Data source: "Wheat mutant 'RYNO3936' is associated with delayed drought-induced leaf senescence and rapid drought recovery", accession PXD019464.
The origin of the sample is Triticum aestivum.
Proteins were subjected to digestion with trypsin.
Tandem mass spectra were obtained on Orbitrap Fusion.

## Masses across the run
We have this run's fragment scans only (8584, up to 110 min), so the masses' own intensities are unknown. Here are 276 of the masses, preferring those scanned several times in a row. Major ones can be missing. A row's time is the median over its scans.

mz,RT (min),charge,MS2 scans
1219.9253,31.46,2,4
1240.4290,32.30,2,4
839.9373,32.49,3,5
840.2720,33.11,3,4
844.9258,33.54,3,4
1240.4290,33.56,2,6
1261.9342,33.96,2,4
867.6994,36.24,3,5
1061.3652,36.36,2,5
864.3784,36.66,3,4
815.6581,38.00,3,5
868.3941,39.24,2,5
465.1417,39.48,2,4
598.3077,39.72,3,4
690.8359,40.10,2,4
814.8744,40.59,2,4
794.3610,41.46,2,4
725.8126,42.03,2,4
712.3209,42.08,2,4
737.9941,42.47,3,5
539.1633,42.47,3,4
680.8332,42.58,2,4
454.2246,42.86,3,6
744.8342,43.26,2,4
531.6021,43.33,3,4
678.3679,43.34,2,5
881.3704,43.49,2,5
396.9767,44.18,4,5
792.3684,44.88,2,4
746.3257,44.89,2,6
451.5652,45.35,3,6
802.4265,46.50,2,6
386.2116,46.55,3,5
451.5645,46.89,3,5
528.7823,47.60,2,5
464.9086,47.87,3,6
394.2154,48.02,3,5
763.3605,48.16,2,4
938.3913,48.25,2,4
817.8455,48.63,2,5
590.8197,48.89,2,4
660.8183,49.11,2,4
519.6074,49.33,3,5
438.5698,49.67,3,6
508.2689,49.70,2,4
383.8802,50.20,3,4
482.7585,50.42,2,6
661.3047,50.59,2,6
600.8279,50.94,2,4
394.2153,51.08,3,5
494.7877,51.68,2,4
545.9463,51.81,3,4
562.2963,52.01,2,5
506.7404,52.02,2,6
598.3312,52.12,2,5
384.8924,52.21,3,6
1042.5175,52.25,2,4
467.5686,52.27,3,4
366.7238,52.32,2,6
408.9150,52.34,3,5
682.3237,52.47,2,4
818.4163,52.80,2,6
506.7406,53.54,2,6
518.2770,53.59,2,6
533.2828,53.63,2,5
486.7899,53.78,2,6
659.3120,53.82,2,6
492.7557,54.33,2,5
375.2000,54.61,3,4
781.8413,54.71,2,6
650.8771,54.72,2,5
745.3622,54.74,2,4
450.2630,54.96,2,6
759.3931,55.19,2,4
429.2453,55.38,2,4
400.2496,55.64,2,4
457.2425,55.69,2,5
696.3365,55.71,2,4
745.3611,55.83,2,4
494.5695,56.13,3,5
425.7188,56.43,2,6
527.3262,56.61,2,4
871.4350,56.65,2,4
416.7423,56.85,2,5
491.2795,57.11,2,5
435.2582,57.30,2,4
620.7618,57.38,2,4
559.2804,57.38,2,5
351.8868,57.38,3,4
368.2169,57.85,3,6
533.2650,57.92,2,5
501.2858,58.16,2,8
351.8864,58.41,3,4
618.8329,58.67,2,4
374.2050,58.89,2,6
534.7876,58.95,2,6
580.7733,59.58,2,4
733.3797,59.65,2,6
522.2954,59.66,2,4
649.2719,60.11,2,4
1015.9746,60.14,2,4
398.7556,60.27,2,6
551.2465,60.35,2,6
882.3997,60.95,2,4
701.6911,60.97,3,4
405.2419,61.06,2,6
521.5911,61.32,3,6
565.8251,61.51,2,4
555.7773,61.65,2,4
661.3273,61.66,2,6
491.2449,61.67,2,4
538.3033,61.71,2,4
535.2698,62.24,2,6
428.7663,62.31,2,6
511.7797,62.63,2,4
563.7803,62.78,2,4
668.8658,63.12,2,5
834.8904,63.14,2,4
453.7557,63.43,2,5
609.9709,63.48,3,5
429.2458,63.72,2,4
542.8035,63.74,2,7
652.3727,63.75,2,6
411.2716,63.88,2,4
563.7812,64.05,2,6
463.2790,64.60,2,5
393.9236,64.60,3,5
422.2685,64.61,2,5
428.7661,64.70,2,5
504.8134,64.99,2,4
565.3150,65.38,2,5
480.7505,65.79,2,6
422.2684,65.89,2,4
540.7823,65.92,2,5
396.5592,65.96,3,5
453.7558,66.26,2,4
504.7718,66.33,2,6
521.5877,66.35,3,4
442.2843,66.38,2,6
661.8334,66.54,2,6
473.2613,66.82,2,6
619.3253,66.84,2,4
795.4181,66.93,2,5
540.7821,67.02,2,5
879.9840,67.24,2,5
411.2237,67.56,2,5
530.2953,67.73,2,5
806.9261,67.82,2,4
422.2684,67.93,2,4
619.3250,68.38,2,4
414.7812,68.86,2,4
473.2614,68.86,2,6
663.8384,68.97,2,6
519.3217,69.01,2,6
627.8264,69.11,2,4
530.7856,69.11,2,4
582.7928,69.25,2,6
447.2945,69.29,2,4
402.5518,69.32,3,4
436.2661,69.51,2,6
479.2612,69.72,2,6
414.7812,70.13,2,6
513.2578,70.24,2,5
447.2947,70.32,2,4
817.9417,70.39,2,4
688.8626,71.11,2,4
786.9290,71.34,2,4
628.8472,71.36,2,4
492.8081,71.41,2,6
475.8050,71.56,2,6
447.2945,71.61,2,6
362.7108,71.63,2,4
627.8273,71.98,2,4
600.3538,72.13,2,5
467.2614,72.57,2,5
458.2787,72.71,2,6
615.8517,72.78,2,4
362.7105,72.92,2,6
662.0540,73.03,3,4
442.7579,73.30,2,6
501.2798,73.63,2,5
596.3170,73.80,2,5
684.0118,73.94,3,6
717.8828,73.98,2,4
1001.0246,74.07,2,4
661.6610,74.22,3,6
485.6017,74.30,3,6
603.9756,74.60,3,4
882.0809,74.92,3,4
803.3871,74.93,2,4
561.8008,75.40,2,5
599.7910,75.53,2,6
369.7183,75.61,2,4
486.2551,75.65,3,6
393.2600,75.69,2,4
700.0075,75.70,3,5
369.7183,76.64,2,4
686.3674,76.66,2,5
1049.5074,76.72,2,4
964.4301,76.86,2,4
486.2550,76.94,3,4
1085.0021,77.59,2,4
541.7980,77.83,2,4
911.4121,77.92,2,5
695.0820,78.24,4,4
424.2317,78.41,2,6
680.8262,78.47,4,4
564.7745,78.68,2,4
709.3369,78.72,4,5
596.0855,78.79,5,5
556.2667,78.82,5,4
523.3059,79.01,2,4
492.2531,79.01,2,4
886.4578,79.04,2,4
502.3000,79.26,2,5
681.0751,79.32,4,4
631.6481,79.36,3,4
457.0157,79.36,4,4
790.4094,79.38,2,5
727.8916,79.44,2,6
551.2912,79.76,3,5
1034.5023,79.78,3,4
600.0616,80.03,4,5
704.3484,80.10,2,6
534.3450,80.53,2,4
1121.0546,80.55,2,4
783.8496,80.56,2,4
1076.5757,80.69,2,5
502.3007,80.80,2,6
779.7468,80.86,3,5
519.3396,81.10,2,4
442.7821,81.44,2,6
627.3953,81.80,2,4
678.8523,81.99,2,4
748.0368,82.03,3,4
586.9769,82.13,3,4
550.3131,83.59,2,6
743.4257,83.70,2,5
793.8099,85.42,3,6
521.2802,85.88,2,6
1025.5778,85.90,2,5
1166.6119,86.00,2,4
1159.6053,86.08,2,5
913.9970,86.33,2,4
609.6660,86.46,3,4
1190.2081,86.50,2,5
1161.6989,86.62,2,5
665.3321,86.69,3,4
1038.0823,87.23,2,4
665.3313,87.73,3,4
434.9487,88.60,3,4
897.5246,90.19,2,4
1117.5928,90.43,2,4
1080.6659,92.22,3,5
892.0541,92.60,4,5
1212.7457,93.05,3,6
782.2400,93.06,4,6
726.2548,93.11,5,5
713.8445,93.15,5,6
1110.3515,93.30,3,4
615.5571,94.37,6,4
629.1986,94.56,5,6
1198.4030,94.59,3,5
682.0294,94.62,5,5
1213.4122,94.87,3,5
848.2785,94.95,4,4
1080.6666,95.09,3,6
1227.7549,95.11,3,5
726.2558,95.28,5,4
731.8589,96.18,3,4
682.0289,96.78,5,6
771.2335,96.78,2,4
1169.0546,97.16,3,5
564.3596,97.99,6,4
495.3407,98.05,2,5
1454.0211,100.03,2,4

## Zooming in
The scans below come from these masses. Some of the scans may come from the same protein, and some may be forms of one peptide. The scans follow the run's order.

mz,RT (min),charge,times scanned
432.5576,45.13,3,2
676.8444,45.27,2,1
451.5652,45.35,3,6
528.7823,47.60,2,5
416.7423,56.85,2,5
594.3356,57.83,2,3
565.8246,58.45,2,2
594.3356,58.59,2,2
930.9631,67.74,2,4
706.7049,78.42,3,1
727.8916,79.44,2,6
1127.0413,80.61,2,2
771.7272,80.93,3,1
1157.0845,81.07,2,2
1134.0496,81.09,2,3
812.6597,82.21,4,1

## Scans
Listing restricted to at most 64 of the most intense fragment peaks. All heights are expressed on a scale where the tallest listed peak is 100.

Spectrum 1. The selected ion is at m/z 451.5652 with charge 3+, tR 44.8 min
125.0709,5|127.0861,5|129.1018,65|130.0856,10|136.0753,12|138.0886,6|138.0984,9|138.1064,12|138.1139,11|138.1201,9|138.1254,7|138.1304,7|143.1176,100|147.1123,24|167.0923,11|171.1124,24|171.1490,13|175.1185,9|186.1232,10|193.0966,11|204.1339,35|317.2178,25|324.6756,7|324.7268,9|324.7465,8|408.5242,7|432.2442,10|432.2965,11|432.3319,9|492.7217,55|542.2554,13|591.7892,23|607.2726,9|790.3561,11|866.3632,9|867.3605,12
Marked peaks: 143.1176 = a2; 129.1018 = y1-18; 492.7217 = y9(2+); 204.1339 = y2; 317.2178 = y3; 171.1124 = b2; 147.1123 = y1; 591.7892 = y11(2+); 542.2554 = y10(2+); 790.3561 = y8; 432.2442 = y4; 186.1232 = y2-18; 130.0856 = y1-17
Peptide call: AVVVH[Carbamidomethyl]GDADDLGK
Probability correct: 55%
Next best: AVVVHGDAD[Carbamidomethyl]DLGK (10%); AVVVHGD[Carbamidomethyl]ADDLGK (5%); something unlisted (30%)
Positional isomers that this scan does not fully resolve.

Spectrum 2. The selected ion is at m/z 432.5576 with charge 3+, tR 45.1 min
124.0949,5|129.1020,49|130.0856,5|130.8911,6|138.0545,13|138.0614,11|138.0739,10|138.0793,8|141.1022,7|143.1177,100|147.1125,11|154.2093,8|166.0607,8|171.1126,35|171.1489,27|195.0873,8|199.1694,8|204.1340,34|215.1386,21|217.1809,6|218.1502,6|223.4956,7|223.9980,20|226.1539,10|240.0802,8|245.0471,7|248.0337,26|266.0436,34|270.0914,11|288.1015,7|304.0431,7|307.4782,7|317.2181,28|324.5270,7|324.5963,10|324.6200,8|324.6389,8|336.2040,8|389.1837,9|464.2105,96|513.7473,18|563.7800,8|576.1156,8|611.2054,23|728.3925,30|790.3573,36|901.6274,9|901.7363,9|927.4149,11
Marked peaks: 143.1177 = a2; 464.2105 = y9(2+); 129.1020 = y1-18; 790.3573 = y8; 171.1126 = b2; 204.1340 = y2; 317.2181 = y3; 513.7473 = y10(2+); 927.4149 = y9; 147.1125 = y1; 336.2040 = int. VVH; 195.0873 = int. HG; 130.0856 = y1-17
Peptide call: AVVVHGDADDLGK
Probability correct: 99%

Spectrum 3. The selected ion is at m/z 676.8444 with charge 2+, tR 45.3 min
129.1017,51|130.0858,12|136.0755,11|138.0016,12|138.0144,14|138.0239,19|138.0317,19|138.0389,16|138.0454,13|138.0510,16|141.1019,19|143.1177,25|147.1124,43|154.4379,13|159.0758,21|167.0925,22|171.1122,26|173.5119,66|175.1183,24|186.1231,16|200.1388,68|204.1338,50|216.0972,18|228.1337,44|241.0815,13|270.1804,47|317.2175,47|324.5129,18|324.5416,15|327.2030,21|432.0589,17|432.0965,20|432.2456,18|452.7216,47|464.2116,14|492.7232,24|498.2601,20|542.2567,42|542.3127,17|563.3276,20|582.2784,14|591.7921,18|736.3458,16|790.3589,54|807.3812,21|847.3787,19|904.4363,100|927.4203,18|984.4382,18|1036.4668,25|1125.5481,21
Marked peaks: none
Peptide call: no peptide assigned

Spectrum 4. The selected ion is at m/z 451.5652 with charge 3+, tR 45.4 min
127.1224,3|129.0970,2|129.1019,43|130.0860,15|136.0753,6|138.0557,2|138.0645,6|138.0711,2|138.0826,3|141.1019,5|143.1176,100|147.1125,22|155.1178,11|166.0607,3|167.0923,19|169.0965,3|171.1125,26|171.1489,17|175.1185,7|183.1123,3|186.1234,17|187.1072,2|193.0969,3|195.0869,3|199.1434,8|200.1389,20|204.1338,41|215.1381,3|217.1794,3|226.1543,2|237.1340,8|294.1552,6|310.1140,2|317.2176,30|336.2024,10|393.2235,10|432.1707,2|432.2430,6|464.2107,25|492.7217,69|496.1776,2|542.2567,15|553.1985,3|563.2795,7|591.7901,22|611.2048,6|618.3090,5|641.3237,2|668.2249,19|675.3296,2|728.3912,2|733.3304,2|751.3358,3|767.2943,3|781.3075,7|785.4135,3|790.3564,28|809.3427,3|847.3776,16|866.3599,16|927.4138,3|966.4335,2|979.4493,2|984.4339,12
Marked peaks: 143.1176 = a2; 492.7217 = y9(2+); 129.1019 = y1-18; 204.1338 = y2; 317.2176 = y3; 790.3564 = y8; 171.1125 = b2; 591.7901 = y11(2+); 147.1125 = y1; 171.1489 = int. VV-28; 186.1234 = y2-18; 130.0860 = y1-17; 542.2567 = y10(2+); 984.4339 = y9; 393.2235 = int. VVH[Carbamidomethyl]; 199.1434 = int. VV; 432.2430 = y4; 294.1552 = int. VH[Carbamidomethyl]; 618.3090 = y6; 187.1072 = y2-17; 733.3304 = y7; 966.4335 = y9-18; 641.3237 = y12(2+)
Peptide call: AVVVH[Carbamidomethyl]GDADDLGK
Probability correct: 40%
Next best: AVVVHGD[Carbamidomethyl]ADDLGK (25%); AVVVHGDAD[Carbamidomethyl]DLGK (10%); something unlisted (25%)
Positional isomers that this scan does not fully resolve.

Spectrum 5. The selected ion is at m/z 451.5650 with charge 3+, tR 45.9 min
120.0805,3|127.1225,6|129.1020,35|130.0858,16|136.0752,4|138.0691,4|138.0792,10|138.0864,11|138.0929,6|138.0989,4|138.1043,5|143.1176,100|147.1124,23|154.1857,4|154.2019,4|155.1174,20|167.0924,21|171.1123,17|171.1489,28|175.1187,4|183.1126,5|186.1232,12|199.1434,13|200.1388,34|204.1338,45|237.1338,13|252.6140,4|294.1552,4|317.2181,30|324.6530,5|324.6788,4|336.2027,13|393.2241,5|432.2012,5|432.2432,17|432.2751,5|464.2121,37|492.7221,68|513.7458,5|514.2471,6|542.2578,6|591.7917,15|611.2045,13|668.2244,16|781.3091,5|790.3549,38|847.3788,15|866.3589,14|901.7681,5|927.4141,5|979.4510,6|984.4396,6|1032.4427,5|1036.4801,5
Marked peaks: 143.1176 = a2; 492.7221 = y9(2+); 204.1338 = y2; 790.3549 = y8; 129.1020 = y1-18; 317.2181 = y3; 171.1489 = int. VV-28; 147.1124 = y1; 432.2432 = y4; 171.1123 = b2; 130.0858 = y1-17; 591.7917 = y11(2+); 199.1434 = int. VV; 186.1232 = y2-18; 542.2578 = y10(2+); 984.4396 = y9; 393.2241 = int. VVH[Carbamidomethyl]; 1036.4801 = b10; 294.1552 = int. VH[Carbamidomethyl]
Peptide call: AVVVH[Carbamidomethyl]GDADDLGK
Probability correct: 40%
Next best: AVVVHGDAD[Carbamidomethyl]DLGK (15%); AVVVHGD[Carbamidomethyl]ADDLGK (15%); something unlisted (30%)
Positional isomers that this scan does not fully resolve.

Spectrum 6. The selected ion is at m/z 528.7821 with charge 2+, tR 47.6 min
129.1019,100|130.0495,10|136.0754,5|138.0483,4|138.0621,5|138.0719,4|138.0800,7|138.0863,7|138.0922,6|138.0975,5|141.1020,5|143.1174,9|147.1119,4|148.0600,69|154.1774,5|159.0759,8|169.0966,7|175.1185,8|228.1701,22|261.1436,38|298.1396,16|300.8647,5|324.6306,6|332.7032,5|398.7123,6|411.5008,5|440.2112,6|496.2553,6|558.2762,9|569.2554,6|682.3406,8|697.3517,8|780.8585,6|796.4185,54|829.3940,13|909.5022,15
Marked peaks: 148.0600 = y1; 796.4185 = b8; 261.1436 = y2; 228.1701 = b2; 298.1396 = int. PAE; 909.5022 = b9; 829.3940 = y8; 130.0495 = y1-18; 558.2762 = y5; 169.0966 = int. PA; 398.7123 = b8(2+); 569.2554 = int. PSSPAE; 440.2112 = int. PSSPA; 141.1020 = int. PA-28
Peptide call: VKPSSPAELE
Probability correct: 70%
Next best: something unlisted (30%)

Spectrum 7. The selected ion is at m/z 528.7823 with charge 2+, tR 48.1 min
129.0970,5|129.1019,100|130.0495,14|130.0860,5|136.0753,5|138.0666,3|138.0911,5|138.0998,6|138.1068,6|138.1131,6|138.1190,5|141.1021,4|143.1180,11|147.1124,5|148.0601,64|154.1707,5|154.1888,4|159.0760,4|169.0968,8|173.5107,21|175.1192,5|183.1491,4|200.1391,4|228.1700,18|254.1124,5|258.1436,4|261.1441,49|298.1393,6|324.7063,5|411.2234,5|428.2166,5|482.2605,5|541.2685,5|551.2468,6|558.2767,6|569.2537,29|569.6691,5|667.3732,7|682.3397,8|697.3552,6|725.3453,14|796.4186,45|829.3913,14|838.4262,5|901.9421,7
Marked peaks: 148.0601 = y1; 261.1441 = y2; 796.4186 = b8; 569.2537 = int. PSSPAE; 228.1700 = b2; 829.3913 = y8; 130.0495 = y1-18; 667.3732 = b7; 558.2767 = y5; 298.1393 = int. PAE; 411.2234 = int. PAEL; 482.2605 = b5-17
Peptide call: VKPSSPAELE
Probability correct: 99%

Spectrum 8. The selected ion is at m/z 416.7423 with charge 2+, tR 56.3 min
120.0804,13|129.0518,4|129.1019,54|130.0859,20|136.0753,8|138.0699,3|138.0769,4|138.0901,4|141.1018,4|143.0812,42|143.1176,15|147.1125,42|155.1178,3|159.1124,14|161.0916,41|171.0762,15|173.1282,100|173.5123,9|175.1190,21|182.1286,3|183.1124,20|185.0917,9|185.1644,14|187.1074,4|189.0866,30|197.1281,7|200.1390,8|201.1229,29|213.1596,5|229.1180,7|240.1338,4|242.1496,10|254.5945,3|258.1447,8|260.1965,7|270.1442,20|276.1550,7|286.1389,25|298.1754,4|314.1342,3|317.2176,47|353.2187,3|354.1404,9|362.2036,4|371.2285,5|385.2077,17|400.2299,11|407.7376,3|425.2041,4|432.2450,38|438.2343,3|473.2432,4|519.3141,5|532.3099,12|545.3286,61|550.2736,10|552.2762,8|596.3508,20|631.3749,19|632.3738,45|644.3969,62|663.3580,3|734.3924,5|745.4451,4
Marked peaks: 644.3969 = y6; 545.3286 = y5; 129.1019 = y1-18; 317.2176 = y3; 147.1125 = y1; 161.0916 = a2; 432.2450 = y4; 189.0866 = b2; 286.1389 = int. IDG; 130.0859 = y1-17; 270.1442 = b3-18; 385.2077 = int. VIDG; 171.0762 = b2-18; 260.1965 = y2; 745.4451 = y7; 407.7376 = p-18(2+)
Peptide call: STVIDGLK
Probability correct: 99%

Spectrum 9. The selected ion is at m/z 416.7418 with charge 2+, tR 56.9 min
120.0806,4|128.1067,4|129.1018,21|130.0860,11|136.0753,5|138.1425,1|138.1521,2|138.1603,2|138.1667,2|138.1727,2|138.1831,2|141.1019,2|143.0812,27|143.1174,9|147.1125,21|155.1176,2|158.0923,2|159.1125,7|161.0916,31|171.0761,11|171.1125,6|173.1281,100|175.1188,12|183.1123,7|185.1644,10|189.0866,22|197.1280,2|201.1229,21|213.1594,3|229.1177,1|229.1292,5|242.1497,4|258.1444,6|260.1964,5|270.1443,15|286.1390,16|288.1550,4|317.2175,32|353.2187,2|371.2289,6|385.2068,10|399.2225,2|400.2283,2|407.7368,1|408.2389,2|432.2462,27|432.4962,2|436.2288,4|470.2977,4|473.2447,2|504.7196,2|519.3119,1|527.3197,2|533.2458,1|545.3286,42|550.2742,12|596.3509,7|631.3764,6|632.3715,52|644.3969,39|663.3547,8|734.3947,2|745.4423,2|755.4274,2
Same precursor as scan 8. Recurring here: scan 8's b2, y1, y2, y3, y4, y5, y6 and y7.
Marked peaks: 545.3286 = y5; 644.3969 = y6; 317.2175 = y3; 161.0916 = a2; 432.2462 = y4; 189.0866 = b2; 147.1125 = y1; 129.1018 = y1-18; 286.1390 = int. IDG; 270.1443 = b3-18; 171.0761 = b2-18; 130.0860 = y1-17; 385.2068 = int. VIDG; 260.1964 = y2; 288.1550 = b3; 527.3197 = y5-18; 745.4423 = y7; 399.2225 = int. IDGL; 407.7368 = p-18(2+)
Peptide call: STVIDGLK
Probability correct: 99%

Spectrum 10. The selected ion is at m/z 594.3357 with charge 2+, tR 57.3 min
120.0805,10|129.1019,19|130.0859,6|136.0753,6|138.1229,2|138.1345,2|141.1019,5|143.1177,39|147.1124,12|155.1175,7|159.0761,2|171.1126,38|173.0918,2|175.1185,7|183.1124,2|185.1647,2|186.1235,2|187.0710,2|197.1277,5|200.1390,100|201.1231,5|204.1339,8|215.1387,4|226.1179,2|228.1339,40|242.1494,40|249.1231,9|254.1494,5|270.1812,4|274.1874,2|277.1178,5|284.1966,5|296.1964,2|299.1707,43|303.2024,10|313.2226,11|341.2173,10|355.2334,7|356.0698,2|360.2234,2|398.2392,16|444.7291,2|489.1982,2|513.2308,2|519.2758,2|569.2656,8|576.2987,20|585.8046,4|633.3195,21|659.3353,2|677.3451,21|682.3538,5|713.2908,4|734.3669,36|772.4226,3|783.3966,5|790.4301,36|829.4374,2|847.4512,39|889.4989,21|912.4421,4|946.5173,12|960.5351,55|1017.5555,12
Marked peaks: 200.1390 = a2; 960.5351 = y10; 299.1707 = b3; 228.1339 = b2; 143.1177 = int. VA-28; 171.1126 = int. VA; 790.4301 = y8; 889.4989 = y9; 677.3451 = y7; 576.2987 = y6; 129.1019 = y1-18; 398.2392 = b4; 147.1124 = y1; 303.2024 = y3; 130.0859 = y1-17; 197.1277 = int. LT-18; 284.1966 = int. AVL; 215.1387 = int. LT; 270.1812 = int. VAV; 772.4226 = y8-18; 519.2758 = y5; 659.3353 = y7-18; 159.0761 = int. TG; 187.0710 = int. EG
Peptide call: [Carbamidomethyl]-AVAVLTGSEGVK
Probability correct: 70%
Next best: something unlisted (30%)

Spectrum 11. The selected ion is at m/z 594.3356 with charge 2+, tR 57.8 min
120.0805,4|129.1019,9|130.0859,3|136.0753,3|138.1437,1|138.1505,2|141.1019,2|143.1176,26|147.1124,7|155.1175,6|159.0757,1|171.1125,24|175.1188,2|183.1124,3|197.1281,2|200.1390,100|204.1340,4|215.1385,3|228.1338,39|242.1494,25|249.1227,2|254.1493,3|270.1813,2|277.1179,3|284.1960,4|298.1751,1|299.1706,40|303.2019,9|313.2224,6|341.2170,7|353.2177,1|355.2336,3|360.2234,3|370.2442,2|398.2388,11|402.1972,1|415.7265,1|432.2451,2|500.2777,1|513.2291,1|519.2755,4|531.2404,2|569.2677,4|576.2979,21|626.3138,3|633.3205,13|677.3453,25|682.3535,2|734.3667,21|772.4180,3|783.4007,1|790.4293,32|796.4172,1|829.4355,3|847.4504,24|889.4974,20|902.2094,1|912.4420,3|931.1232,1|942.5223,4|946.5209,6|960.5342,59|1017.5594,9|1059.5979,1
Marked peaks: 200.1390 = a2; 960.5342 = y10; 299.1706 = b3; 228.1338 = b2; 790.4293 = y8; 143.1176 = int. VA-28; 677.3453 = y7; 171.1125 = int. VA; 576.2979 = y6; 889.4974 = y9; 398.2388 = b4; 303.2019 = y3; 129.1019 = y1-18; 147.1124 = y1; 519.2755 = y5; 284.1960 = int. AVL; 942.5223 = y10-18; 130.0859 = y1-17; 215.1385 = int. LT; 772.4180 = y8-18; 432.2451 = y4; 197.1281 = int. LT-18; 270.1813 = int. VAV; 370.2442 = a4; 159.0757 = int. TG; 1059.5979 = y11
Peptide call: [Carbamidomethyl]-AVAVLTGSEGVK
Probability correct: 85%
Next best: something unlisted (15%)

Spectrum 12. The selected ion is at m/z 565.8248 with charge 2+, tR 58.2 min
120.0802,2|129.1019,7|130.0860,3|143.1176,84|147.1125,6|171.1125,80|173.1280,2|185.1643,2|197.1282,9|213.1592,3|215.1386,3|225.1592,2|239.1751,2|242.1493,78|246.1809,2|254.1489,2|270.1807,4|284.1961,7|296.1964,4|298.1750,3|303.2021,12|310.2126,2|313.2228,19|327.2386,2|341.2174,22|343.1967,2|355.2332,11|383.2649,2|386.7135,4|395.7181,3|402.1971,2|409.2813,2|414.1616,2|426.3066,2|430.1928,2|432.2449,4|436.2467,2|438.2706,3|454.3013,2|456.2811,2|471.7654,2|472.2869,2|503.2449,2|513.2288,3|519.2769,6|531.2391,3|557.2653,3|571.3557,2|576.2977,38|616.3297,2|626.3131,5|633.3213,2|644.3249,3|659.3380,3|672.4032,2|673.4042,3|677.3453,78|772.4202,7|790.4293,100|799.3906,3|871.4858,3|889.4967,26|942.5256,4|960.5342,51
Compared with scan 11, the neutral mass is about 57.02 Da lighter. The peaks in common include that scan's y3, y4, y5, y6, y7, y8, y9 and y10. Shifted by that mass: that scan's b2 to 171.1125, b3 to 242.1493, b4 to 341.2174.
Marked peaks: 790.4293 = y8; 143.1176 = a2; 171.1125 = b2; 677.3453 = y7; 242.1493 = b3; 960.5342 = y10; 576.2977 = y6; 889.4967 = y9; 341.2174 = b4; 313.2228 = a4; 303.2021 = y3; 197.1282 = int. LT-18; 284.1961 = int. AVL; 772.4202 = y8-18; 129.1019 = y1-18; 519.2769 = y5; 147.1125 = y1; 270.1807 = int. VAV; 432.2449 = y4; 942.5256 = y10-18; 386.7135 = y8-18(2+); 130.0860 = y1-17; 659.3380 = y7-18; 395.7181 = y8(2+); 215.1386 = int. LT; 213.1592 = int. VL; 871.4858 = y9-18; 426.3066 = a5; 454.3013 = b5; 185.1643 = int. VL-28; 436.2467 = y9-18(2+); 471.7654 = y10-18(2+); 383.2649 = int. VAVL; 246.1809 = y2
Peptide call: AVAVLTGSEGVK
Probability correct: 99%

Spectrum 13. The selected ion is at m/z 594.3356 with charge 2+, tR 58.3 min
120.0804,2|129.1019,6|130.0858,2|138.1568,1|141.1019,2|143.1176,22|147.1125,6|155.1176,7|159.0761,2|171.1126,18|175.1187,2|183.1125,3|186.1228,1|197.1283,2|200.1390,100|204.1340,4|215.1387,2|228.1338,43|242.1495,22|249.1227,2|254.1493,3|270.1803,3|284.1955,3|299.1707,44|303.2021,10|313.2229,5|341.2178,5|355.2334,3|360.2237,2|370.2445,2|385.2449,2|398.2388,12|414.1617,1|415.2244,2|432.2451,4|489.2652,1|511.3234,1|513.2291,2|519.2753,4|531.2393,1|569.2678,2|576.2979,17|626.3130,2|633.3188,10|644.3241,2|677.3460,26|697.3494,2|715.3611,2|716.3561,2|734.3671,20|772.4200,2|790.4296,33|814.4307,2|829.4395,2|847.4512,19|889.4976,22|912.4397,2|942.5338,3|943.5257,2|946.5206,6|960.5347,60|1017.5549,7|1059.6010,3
The same precursor as scan 11. The peaks in common include scan 11's y4, y5, y6, y7, y8, y9, y10 and y11.
Marked peaks: 200.1390 = a2; 960.5347 = y10; 299.1707 = b3; 228.1338 = b2; 790.4296 = y8; 677.3460 = y7; 889.4976 = y9; 143.1176 = int. VA-28; 171.1126 = int. VA; 576.2979 = y6; 398.2388 = b4; 303.2021 = y3; 129.1019 = y1-18; 147.1125 = y1; 519.2753 = y5; 432.2451 = y4; 1059.6010 = y11; 270.1803 = int. VAV; 284.1955 = int. AVL; 370.2445 = a4; 130.0858 = y1-17; 197.1283 = int. LT-18; 215.1387 = int. LT; 159.0761 = int. TG; 385.2449 = int. AVLT; 772.4200 = y8-18; 511.3234 = b5
Peptide call: [Carbamidomethyl]-AVAVLTGSEGVK
Probability correct: 85%
Next best: something unlisted (15%)

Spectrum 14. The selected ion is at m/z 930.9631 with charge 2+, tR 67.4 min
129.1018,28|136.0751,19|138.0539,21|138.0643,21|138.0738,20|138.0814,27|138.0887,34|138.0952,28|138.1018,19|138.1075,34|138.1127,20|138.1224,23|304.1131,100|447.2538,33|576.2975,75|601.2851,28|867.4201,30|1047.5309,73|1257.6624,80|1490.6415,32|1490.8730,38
Marked peaks: 304.1131 = b3; 1257.6624 = y12; 576.2975 = y5; 1047.5309 = y10; 447.2538 = y4; 129.1018 = y1-18
Peptide call: TSDVNSPISGEVVEVNSK
Probability correct: 90%

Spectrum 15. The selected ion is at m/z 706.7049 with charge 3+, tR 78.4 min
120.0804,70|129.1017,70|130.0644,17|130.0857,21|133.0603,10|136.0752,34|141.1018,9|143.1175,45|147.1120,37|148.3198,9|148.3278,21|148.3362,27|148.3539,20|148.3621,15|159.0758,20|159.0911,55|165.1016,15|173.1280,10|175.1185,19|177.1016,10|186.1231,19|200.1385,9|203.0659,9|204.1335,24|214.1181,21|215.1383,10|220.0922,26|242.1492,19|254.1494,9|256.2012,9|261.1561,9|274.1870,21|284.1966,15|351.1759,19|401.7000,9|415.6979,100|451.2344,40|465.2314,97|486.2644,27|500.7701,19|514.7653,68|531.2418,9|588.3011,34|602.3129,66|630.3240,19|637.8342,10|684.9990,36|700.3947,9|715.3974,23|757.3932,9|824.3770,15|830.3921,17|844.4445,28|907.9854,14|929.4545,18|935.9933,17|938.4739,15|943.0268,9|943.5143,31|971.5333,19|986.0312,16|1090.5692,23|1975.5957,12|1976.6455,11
Marked peaks: 415.6979 = b8(2+); 465.2314 = b9(2+); 129.1017 = y1-18; 120.0804 = Imm-F; 514.7653 = b10(2+); 602.3129 = y6; 147.1120 = y1; 588.3011 = b11(2+); 943.5143 = y9; 844.4445 = y8; 715.3974 = y7; 1090.5692 = y10; 130.0857 = y1-17; 159.0758 = int. GT; 351.1759 = b7(2+); 929.4545 = b9; 830.3921 = b8; 637.8342 = b12(2+); 531.2418 = b5
Peptide call: HAQGHLGEVVFVELPEAGTK
Probability correct: 98%

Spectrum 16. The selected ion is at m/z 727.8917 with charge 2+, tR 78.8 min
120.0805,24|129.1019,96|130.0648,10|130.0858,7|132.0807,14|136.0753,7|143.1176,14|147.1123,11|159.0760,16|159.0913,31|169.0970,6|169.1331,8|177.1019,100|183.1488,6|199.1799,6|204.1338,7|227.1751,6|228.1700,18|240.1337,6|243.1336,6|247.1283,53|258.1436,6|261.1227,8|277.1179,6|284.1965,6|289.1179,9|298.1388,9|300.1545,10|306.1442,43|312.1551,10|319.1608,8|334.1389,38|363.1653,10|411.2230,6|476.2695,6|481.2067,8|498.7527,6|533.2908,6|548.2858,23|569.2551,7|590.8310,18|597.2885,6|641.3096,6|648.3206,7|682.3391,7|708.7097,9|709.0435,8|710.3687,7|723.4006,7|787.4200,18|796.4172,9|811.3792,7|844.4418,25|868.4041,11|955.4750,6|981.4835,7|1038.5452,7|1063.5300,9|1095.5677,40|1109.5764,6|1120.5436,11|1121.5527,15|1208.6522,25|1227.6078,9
Against scan 7, the neutral mass is about 398.22 Da heavier. Shared peaks include scan 7's b2 and b8. Shifted by that mass: scan 7's y8 to 1227.6078 (y12 here).
Marked peaks: 247.1283 = y2; 1095.5677 = b11; 1208.6522 = b12; 548.2858 = b11(2+); 228.1700 = b2; 796.4172 = b8; 1227.6078 = y12; 1038.5452 = b10
Peptide call: VKPSSPAELEGLLD
Probability correct: 65%
Next best: something unlisted (35%)

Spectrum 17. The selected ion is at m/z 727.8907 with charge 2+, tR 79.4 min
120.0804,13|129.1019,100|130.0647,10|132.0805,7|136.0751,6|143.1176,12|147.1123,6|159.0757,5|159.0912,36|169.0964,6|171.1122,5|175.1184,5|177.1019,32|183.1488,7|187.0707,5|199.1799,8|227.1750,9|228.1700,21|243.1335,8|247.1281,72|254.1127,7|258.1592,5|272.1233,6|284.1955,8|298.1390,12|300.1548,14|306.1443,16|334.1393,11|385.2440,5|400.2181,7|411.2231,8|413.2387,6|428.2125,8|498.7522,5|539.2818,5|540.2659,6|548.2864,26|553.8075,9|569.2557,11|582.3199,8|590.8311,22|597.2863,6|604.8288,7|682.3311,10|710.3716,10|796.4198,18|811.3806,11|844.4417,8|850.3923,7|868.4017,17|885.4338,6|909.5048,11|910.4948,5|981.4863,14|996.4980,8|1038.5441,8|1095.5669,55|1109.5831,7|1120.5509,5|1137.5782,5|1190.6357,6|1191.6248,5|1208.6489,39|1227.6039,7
Compared with scan 7, this peptide measures about 398.22 Da heavier. The peaks in common include scan 7's b2 and b8. Shifted by that mass: scan 7's y8 to 1227.6039 (y12 here).
Marked peaks: 247.1281 = y2; 1095.5669 = b11; 1208.6489 = b12; 548.2864 = b11(2+); 228.1700 = b2; 796.4198 = b8; 300.1548 = int. LEG; 298.1390 = int. PAE; 569.2557 = int. PSSPAE; 909.5048 = b9; 411.2231 = int. PAEL; 1038.5441 = b10; 284.1955 = int. GLL; 1227.6039 = y12; 400.2181 = int. KPSS; 604.8288 = b12(2+); 254.1127 = int. PSS-18; 597.2863 = int. PAELEG; 540.2659 = int. PAELE; 272.1233 = int. PSS; 1190.6357 = b12-18; 413.2387 = int. LEGL; 1191.6248 = b12-17; 539.2818 = b11-18(2+)
Peptide call: VKPSSPAELEGLLD
Probability correct: 80%
Next best: something unlisted (20%)

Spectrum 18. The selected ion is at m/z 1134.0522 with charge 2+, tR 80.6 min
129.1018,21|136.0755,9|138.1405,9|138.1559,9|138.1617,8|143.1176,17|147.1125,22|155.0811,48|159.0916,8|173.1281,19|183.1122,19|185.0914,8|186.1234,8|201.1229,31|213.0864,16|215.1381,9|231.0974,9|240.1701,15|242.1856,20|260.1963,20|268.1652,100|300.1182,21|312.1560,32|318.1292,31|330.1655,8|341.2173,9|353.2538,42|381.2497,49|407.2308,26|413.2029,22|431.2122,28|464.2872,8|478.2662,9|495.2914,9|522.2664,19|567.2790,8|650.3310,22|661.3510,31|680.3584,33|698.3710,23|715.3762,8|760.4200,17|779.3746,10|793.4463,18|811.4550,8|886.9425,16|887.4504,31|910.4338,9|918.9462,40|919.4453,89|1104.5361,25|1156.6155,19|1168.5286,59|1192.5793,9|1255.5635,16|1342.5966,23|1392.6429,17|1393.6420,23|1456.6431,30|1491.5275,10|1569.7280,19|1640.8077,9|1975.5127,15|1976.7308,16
Marked peaks: 268.1652 = int. PGL; 1168.5286 = y9; 381.2497 = int. PGLI; 155.0811 = int. PG; 918.9462 = y16(2+); 680.3584 = b7-18; 312.1560 = b3-18; 887.4504 = y16-64(2+) M+1; 201.1229 = b2; 318.1292 = int. SET; 1456.6431 = y12; 431.2122 = b4; 407.2308 = y3; 1104.5361 = y9-64; 698.3710 = b7; 1342.5966 = y11; 1393.6420 = y12-64 M+1; 650.3310 = y5; 147.1125 = y1; 413.2029 = b4-18; 300.1182 = int. SET-18; 129.1018 = y1-18; 260.1963 = y2; 242.1856 = y2-18; 1569.7280 = y13; 183.1122 = b2-18; 173.1281 = a2; 793.4463 = b8-18; 1392.6429 = y12-64; 1255.5635 = y10; 886.9425 = y16-64(2+); 213.0864 = int. ET-18; 779.3746 = y6; 136.0755 = Imm-Y; 495.2914 = int. PGLIN; 341.2173 = int. LIN; 231.0974 = int. ET; 910.4338 = y16-17(2+); 330.1655 = b3; 185.0914 = int. SP; 159.0916 = Imm-W; 567.2790 = b6-18; 811.4550 = b8; 715.3762 = y6-64
Peptide call: LSETPGLINSSPYEEGWM[Oxidation]IK
Probability correct: 99%

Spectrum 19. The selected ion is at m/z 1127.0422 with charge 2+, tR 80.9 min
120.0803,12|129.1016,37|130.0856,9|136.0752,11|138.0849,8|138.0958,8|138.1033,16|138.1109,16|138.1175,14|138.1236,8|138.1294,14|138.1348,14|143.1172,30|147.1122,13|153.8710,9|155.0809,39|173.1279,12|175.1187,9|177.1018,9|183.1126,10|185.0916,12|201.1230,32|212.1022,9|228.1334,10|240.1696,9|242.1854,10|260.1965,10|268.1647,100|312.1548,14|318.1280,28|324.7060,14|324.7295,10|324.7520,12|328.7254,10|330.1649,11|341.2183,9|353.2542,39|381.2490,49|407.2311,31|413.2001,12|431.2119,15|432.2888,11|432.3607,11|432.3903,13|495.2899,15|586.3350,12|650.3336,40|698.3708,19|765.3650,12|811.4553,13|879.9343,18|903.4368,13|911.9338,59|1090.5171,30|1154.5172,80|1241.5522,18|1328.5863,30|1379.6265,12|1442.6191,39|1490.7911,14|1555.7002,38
Marked peaks: 268.1647 = int. PGL; 1154.5172 = y9; 911.9338 = y16(2+); 381.2490 = int. PGLI; 650.3336 = y5; 155.0809 = int. PG; 1442.6191 = y12; 1555.7002 = y13; 129.1016 = y1-18; 201.1230 = b2; 407.2311 = y3; 1328.5863 = y11; 1090.5171 = y9-64; 318.1280 = int. SET; 698.3708 = b7; 879.9343 = y16-64(2+); 1241.5522 = y10; 495.2899 = int. PGLIN; 431.2119 = b4; 312.1548 = b3-18; 811.4553 = b8; 903.4368 = y16-17(2+); 147.1122 = y1; 185.0916 = int. SP; 413.2001 = b4-18; 765.3650 = y6; 173.1279 = a2; 586.3350 = y5-64; 330.1649 = b3; 136.0752 = Imm-Y; 242.1854 = y2-18; 260.1965 = y2; 228.1334 = int. IN; 183.1126 = b2-18; 341.2183 = int. LIN; 130.0856 = y1-17
Peptide call: LSETPGLINSSPYEDGWM[Oxidation]IK
Probability correct: 99%

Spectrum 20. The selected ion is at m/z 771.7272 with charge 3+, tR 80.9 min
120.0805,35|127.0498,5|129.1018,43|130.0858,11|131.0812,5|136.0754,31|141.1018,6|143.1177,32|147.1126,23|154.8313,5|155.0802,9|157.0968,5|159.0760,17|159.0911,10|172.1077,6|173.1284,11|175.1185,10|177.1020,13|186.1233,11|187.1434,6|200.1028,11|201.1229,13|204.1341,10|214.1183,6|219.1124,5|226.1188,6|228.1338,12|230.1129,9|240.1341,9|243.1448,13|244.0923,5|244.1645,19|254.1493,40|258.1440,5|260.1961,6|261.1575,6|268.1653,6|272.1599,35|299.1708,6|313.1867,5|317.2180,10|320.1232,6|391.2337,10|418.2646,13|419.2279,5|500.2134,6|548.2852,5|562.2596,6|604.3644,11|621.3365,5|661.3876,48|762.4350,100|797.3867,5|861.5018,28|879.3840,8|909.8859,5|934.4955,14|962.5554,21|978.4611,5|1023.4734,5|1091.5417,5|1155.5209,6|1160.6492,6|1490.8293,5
Marked peaks: 762.4350 = y8; 661.3876 = y7; 129.1018 = y1-18; 254.1493 = b3-18; 120.0805 = Imm-F; 272.1599 = b3; 861.5018 = y9; 147.1126 = y1; 962.5554 = y10; 244.1645 = a3; 159.0760 = b2; 201.1229 = y4-17(2+); 418.2646 = y4; 130.0858 = y1-17; 604.3644 = y6; 391.2337 = a4; 317.2180 = y3; 240.1341 = int. VTG-18; 155.0802 = int. GP; 230.1129 = int. TQ; 261.1575 = int. IF; 260.1961 = y2; 1160.6492 = y12; 419.2279 = b4; 548.2852 = b5-18; 131.0812 = a2; 258.1440 = int. VTG
Peptide call: GTIFFTQEGDGPTTVTGSVTGLK
Probability correct: 99%

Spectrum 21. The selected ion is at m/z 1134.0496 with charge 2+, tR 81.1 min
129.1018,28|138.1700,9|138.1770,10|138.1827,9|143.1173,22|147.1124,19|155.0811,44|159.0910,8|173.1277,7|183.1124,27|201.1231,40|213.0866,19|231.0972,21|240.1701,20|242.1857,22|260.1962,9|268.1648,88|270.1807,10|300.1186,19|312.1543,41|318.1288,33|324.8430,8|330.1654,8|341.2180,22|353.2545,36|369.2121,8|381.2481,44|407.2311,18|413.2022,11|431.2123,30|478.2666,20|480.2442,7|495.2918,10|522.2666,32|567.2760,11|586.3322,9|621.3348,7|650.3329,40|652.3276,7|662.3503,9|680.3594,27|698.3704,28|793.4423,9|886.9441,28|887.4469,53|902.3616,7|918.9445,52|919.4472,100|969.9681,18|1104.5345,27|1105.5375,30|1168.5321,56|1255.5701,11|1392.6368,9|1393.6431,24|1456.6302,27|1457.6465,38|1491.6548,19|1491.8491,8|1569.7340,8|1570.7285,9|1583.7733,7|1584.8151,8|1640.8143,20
The same precursor as scan 18. Recurring here: that scan's y2, y3, y5, y9, y10, y12, y13 and y16(2+).
Marked peaks: 919.4472 = y16(2+) M+1; 268.1648 = int. PGL; 1168.5321 = y9; 887.4469 = y16-64(2+) M+1; 918.9445 = y16(2+); 381.2481 = int. PGLI; 312.1543 = b3-18; 201.1231 = b2; 650.3329 = y5; 318.1288 = int. SET; 1105.5375 = y9-64 M+1; 431.2123 = b4; 886.9441 = y16-64(2+); 129.1018 = y1-18; 698.3704 = b7; 1456.6302 = y12; 680.3594 = b7-18; 183.1124 = b2-18; 1104.5345 = y9-64; 242.1857 = y2-18; 341.2180 = int. LIN; 300.1186 = int. SET-18; 147.1124 = y1; 407.2311 = y3; 413.2022 = b4-18; 567.2760 = b6-18; 1255.5701 = y10; 495.2918 = int. PGLIN; 1570.7285 = y13 M+1; 260.1962 = y2; 1392.6368 = y12-64; 793.4423 = b8-18; 586.3322 = y5-64; 330.1654 = b3; 159.0910 = Imm-W; 369.2121 = int. TPGL; 1569.7340 = y13; 173.1277 = a2
Peptide call: LSETPGLINSSPYEEGWM[Oxidation]IK
Probability correct: 99%

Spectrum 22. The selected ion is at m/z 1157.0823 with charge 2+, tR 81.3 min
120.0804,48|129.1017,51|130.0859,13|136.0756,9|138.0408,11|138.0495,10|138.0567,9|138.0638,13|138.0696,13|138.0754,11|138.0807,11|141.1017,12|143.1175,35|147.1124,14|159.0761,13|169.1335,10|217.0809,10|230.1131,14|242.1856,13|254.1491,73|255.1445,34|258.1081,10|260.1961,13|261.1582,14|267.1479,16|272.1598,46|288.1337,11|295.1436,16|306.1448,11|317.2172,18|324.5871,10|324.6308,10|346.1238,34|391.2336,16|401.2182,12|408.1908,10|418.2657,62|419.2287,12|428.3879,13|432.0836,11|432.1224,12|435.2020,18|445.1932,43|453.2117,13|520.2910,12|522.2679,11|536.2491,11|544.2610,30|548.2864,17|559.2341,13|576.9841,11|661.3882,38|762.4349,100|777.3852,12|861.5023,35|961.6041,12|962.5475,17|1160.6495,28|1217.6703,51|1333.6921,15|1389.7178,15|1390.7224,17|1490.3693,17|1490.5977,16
Same neutral mass as scan 20, in a different charge state and at about the same time. Shared peaks include scan 20's y2, y3, y4, y7, y8, y9, y10 and y12.
Marked peaks: 762.4349 = y8; 254.1491 = b3-18; 418.2657 = y4; 1217.6703 = y13; 129.1017 = y1-18; 120.0804 = Imm-F; 272.1598 = b3; 661.3882 = y7; 861.5023 = y9; 1160.6495 = y12; 317.2172 = y3; 1390.7224 = y15 M+1; 548.2864 = b5-18; 962.5475 = y10; 391.2336 = a4; 295.1436 = int. FF; 267.1479 = int. FF-28; 1389.7178 = y15; 230.1131 = int. TQ; 147.1124 = y1; 261.1582 = int. IF; 130.0859 = y1-17; 242.1856 = y2-18; 260.1961 = y2; 159.0761 = b2; 777.3852 = b7-18; 401.2182 = b4-18; 419.2287 = b4; 258.1081 = int. QE
Peptide call: GTIFFTQEGDGPTTVTGSVTGLK
Probability correct: 99%

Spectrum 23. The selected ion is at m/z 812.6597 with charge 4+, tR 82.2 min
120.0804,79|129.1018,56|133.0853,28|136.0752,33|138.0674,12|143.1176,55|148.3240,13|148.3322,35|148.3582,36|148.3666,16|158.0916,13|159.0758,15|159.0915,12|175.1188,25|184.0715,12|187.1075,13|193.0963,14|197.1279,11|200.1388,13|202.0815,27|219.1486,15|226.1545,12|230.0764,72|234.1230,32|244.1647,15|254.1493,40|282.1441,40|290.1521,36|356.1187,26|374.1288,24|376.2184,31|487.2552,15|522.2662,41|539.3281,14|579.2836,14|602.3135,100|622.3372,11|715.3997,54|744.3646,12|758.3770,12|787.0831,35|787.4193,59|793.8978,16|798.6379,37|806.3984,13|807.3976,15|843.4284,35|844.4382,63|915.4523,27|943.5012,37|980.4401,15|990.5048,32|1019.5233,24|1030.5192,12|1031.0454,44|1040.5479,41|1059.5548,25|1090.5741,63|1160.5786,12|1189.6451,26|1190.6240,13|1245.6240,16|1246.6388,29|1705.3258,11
Against scan 15, the neutral mass is about 1129.52 Da heavier. The peaks in common include scan 15's y6, y7, y8, y9 and y10.
Marked peaks: 602.3135 = y6; 120.0804 = Imm-F; 230.0764 = b2; 844.4382 = y8; 1090.5741 = y10; 129.1018 = y1-18; 715.3997 = y7; 943.5012 = y9; 376.2184 = y4; 202.0815 = a2; 1189.6451 = y11; 356.1187 = b4-18; 1059.5548 = y20(2+); 374.1288 = b4; 1245.6240 = y24(2+); 487.2552 = y5-18; 1160.5786 = y22(2+)
Peptide call: NDGSVATIGISDHAQGHLGEVVFVELPEAGTK
Probability correct: 90%

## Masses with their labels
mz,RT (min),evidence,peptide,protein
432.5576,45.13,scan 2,AVVVHGDADDLGK,Superoxide dismutase [Cu-Zn] (A0A9R1JE65)
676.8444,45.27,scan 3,not assigned,-
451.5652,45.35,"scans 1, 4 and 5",AVVVH[Carbamidomethyl]GDADDLGK (uncertain),"Superoxide dismutase [Cu-Zn] (A0A9R1JE65), if the peptide is right"
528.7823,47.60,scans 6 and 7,VKPSSPAELE,Glycine cleavage system H protein (A0A3B6NSE8)
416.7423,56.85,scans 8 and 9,STVIDGLK,Glycine cleavage system H protein (A0A3B6NSE8)
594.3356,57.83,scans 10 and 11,[Carbamidomethyl]-AVAVLTGSEGVK,Superoxide dismutase [Cu-Zn] (A0A9R1JE65)
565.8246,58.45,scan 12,AVAVLTGSEGVK,Superoxide dismutase [Cu-Zn] (A0A9R1JE65)
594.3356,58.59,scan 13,[Carbamidomethyl]-AVAVLTGSEGVK,Superoxide dismutase [Cu-Zn] (A0A9R1JE65)
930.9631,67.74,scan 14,TSDVNSPISGEVVEVNSK,Glycine cleavage system H protein (A0A3B6NSE8)
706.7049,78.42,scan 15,HAQGHLGEVVFVELPEAGTK,Glycine cleavage system H protein (A0A3B6NSE8)
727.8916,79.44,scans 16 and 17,VKPSSPAELEGLLD (uncertain),"Glycine cleavage system H protein (A0A3B6NSE8), if the peptide is right"
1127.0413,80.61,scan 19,LSETPGLINSSPYEDGWM[Oxidation]IK,a variant or close relative of Glycine cleavage system H protein (A0A3B6NSE8)
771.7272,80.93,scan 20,GTIFFTQEGDGPTTVTGSVTGLK,Superoxide dismutase [Cu-Zn] (A0A9R1JE65)
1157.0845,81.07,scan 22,GTIFFTQEGDGPTTVTGSVTGLK,Superoxide dismutase [Cu-Zn] (A0A9R1JE65)
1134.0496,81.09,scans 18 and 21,LSETPGLINSSPYEEGWM[Oxidation]IK,Glycine cleavage system H protein (A0A3B6NSE8)
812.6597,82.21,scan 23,NDGSVATIGISDHAQGHLGEVVFVELPEAGTK,Glycine cleavage system H protein (A0A3B6NSE8)

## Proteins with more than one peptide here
- Scans 2, 11, 12, 13, 20 and 22: 3 peptides of Superoxide dismutase [Cu-Zn] (CAMPLR22A2D_LOCUS1074, A0A9R1JE65). These scans cover residues 4-38 and 115-127 of its 152 residues. Scans 1, 4, 5 and 10 may belong here too.
- Scans 7, 8, 9, 14, 15, 18, 19, 21 and 23: 7 peptides of Glycine cleavage system H protein (LOC543355, A0A3B6NSE8) or of its close relatives. Scans 6, 16 and 17 may belong here too.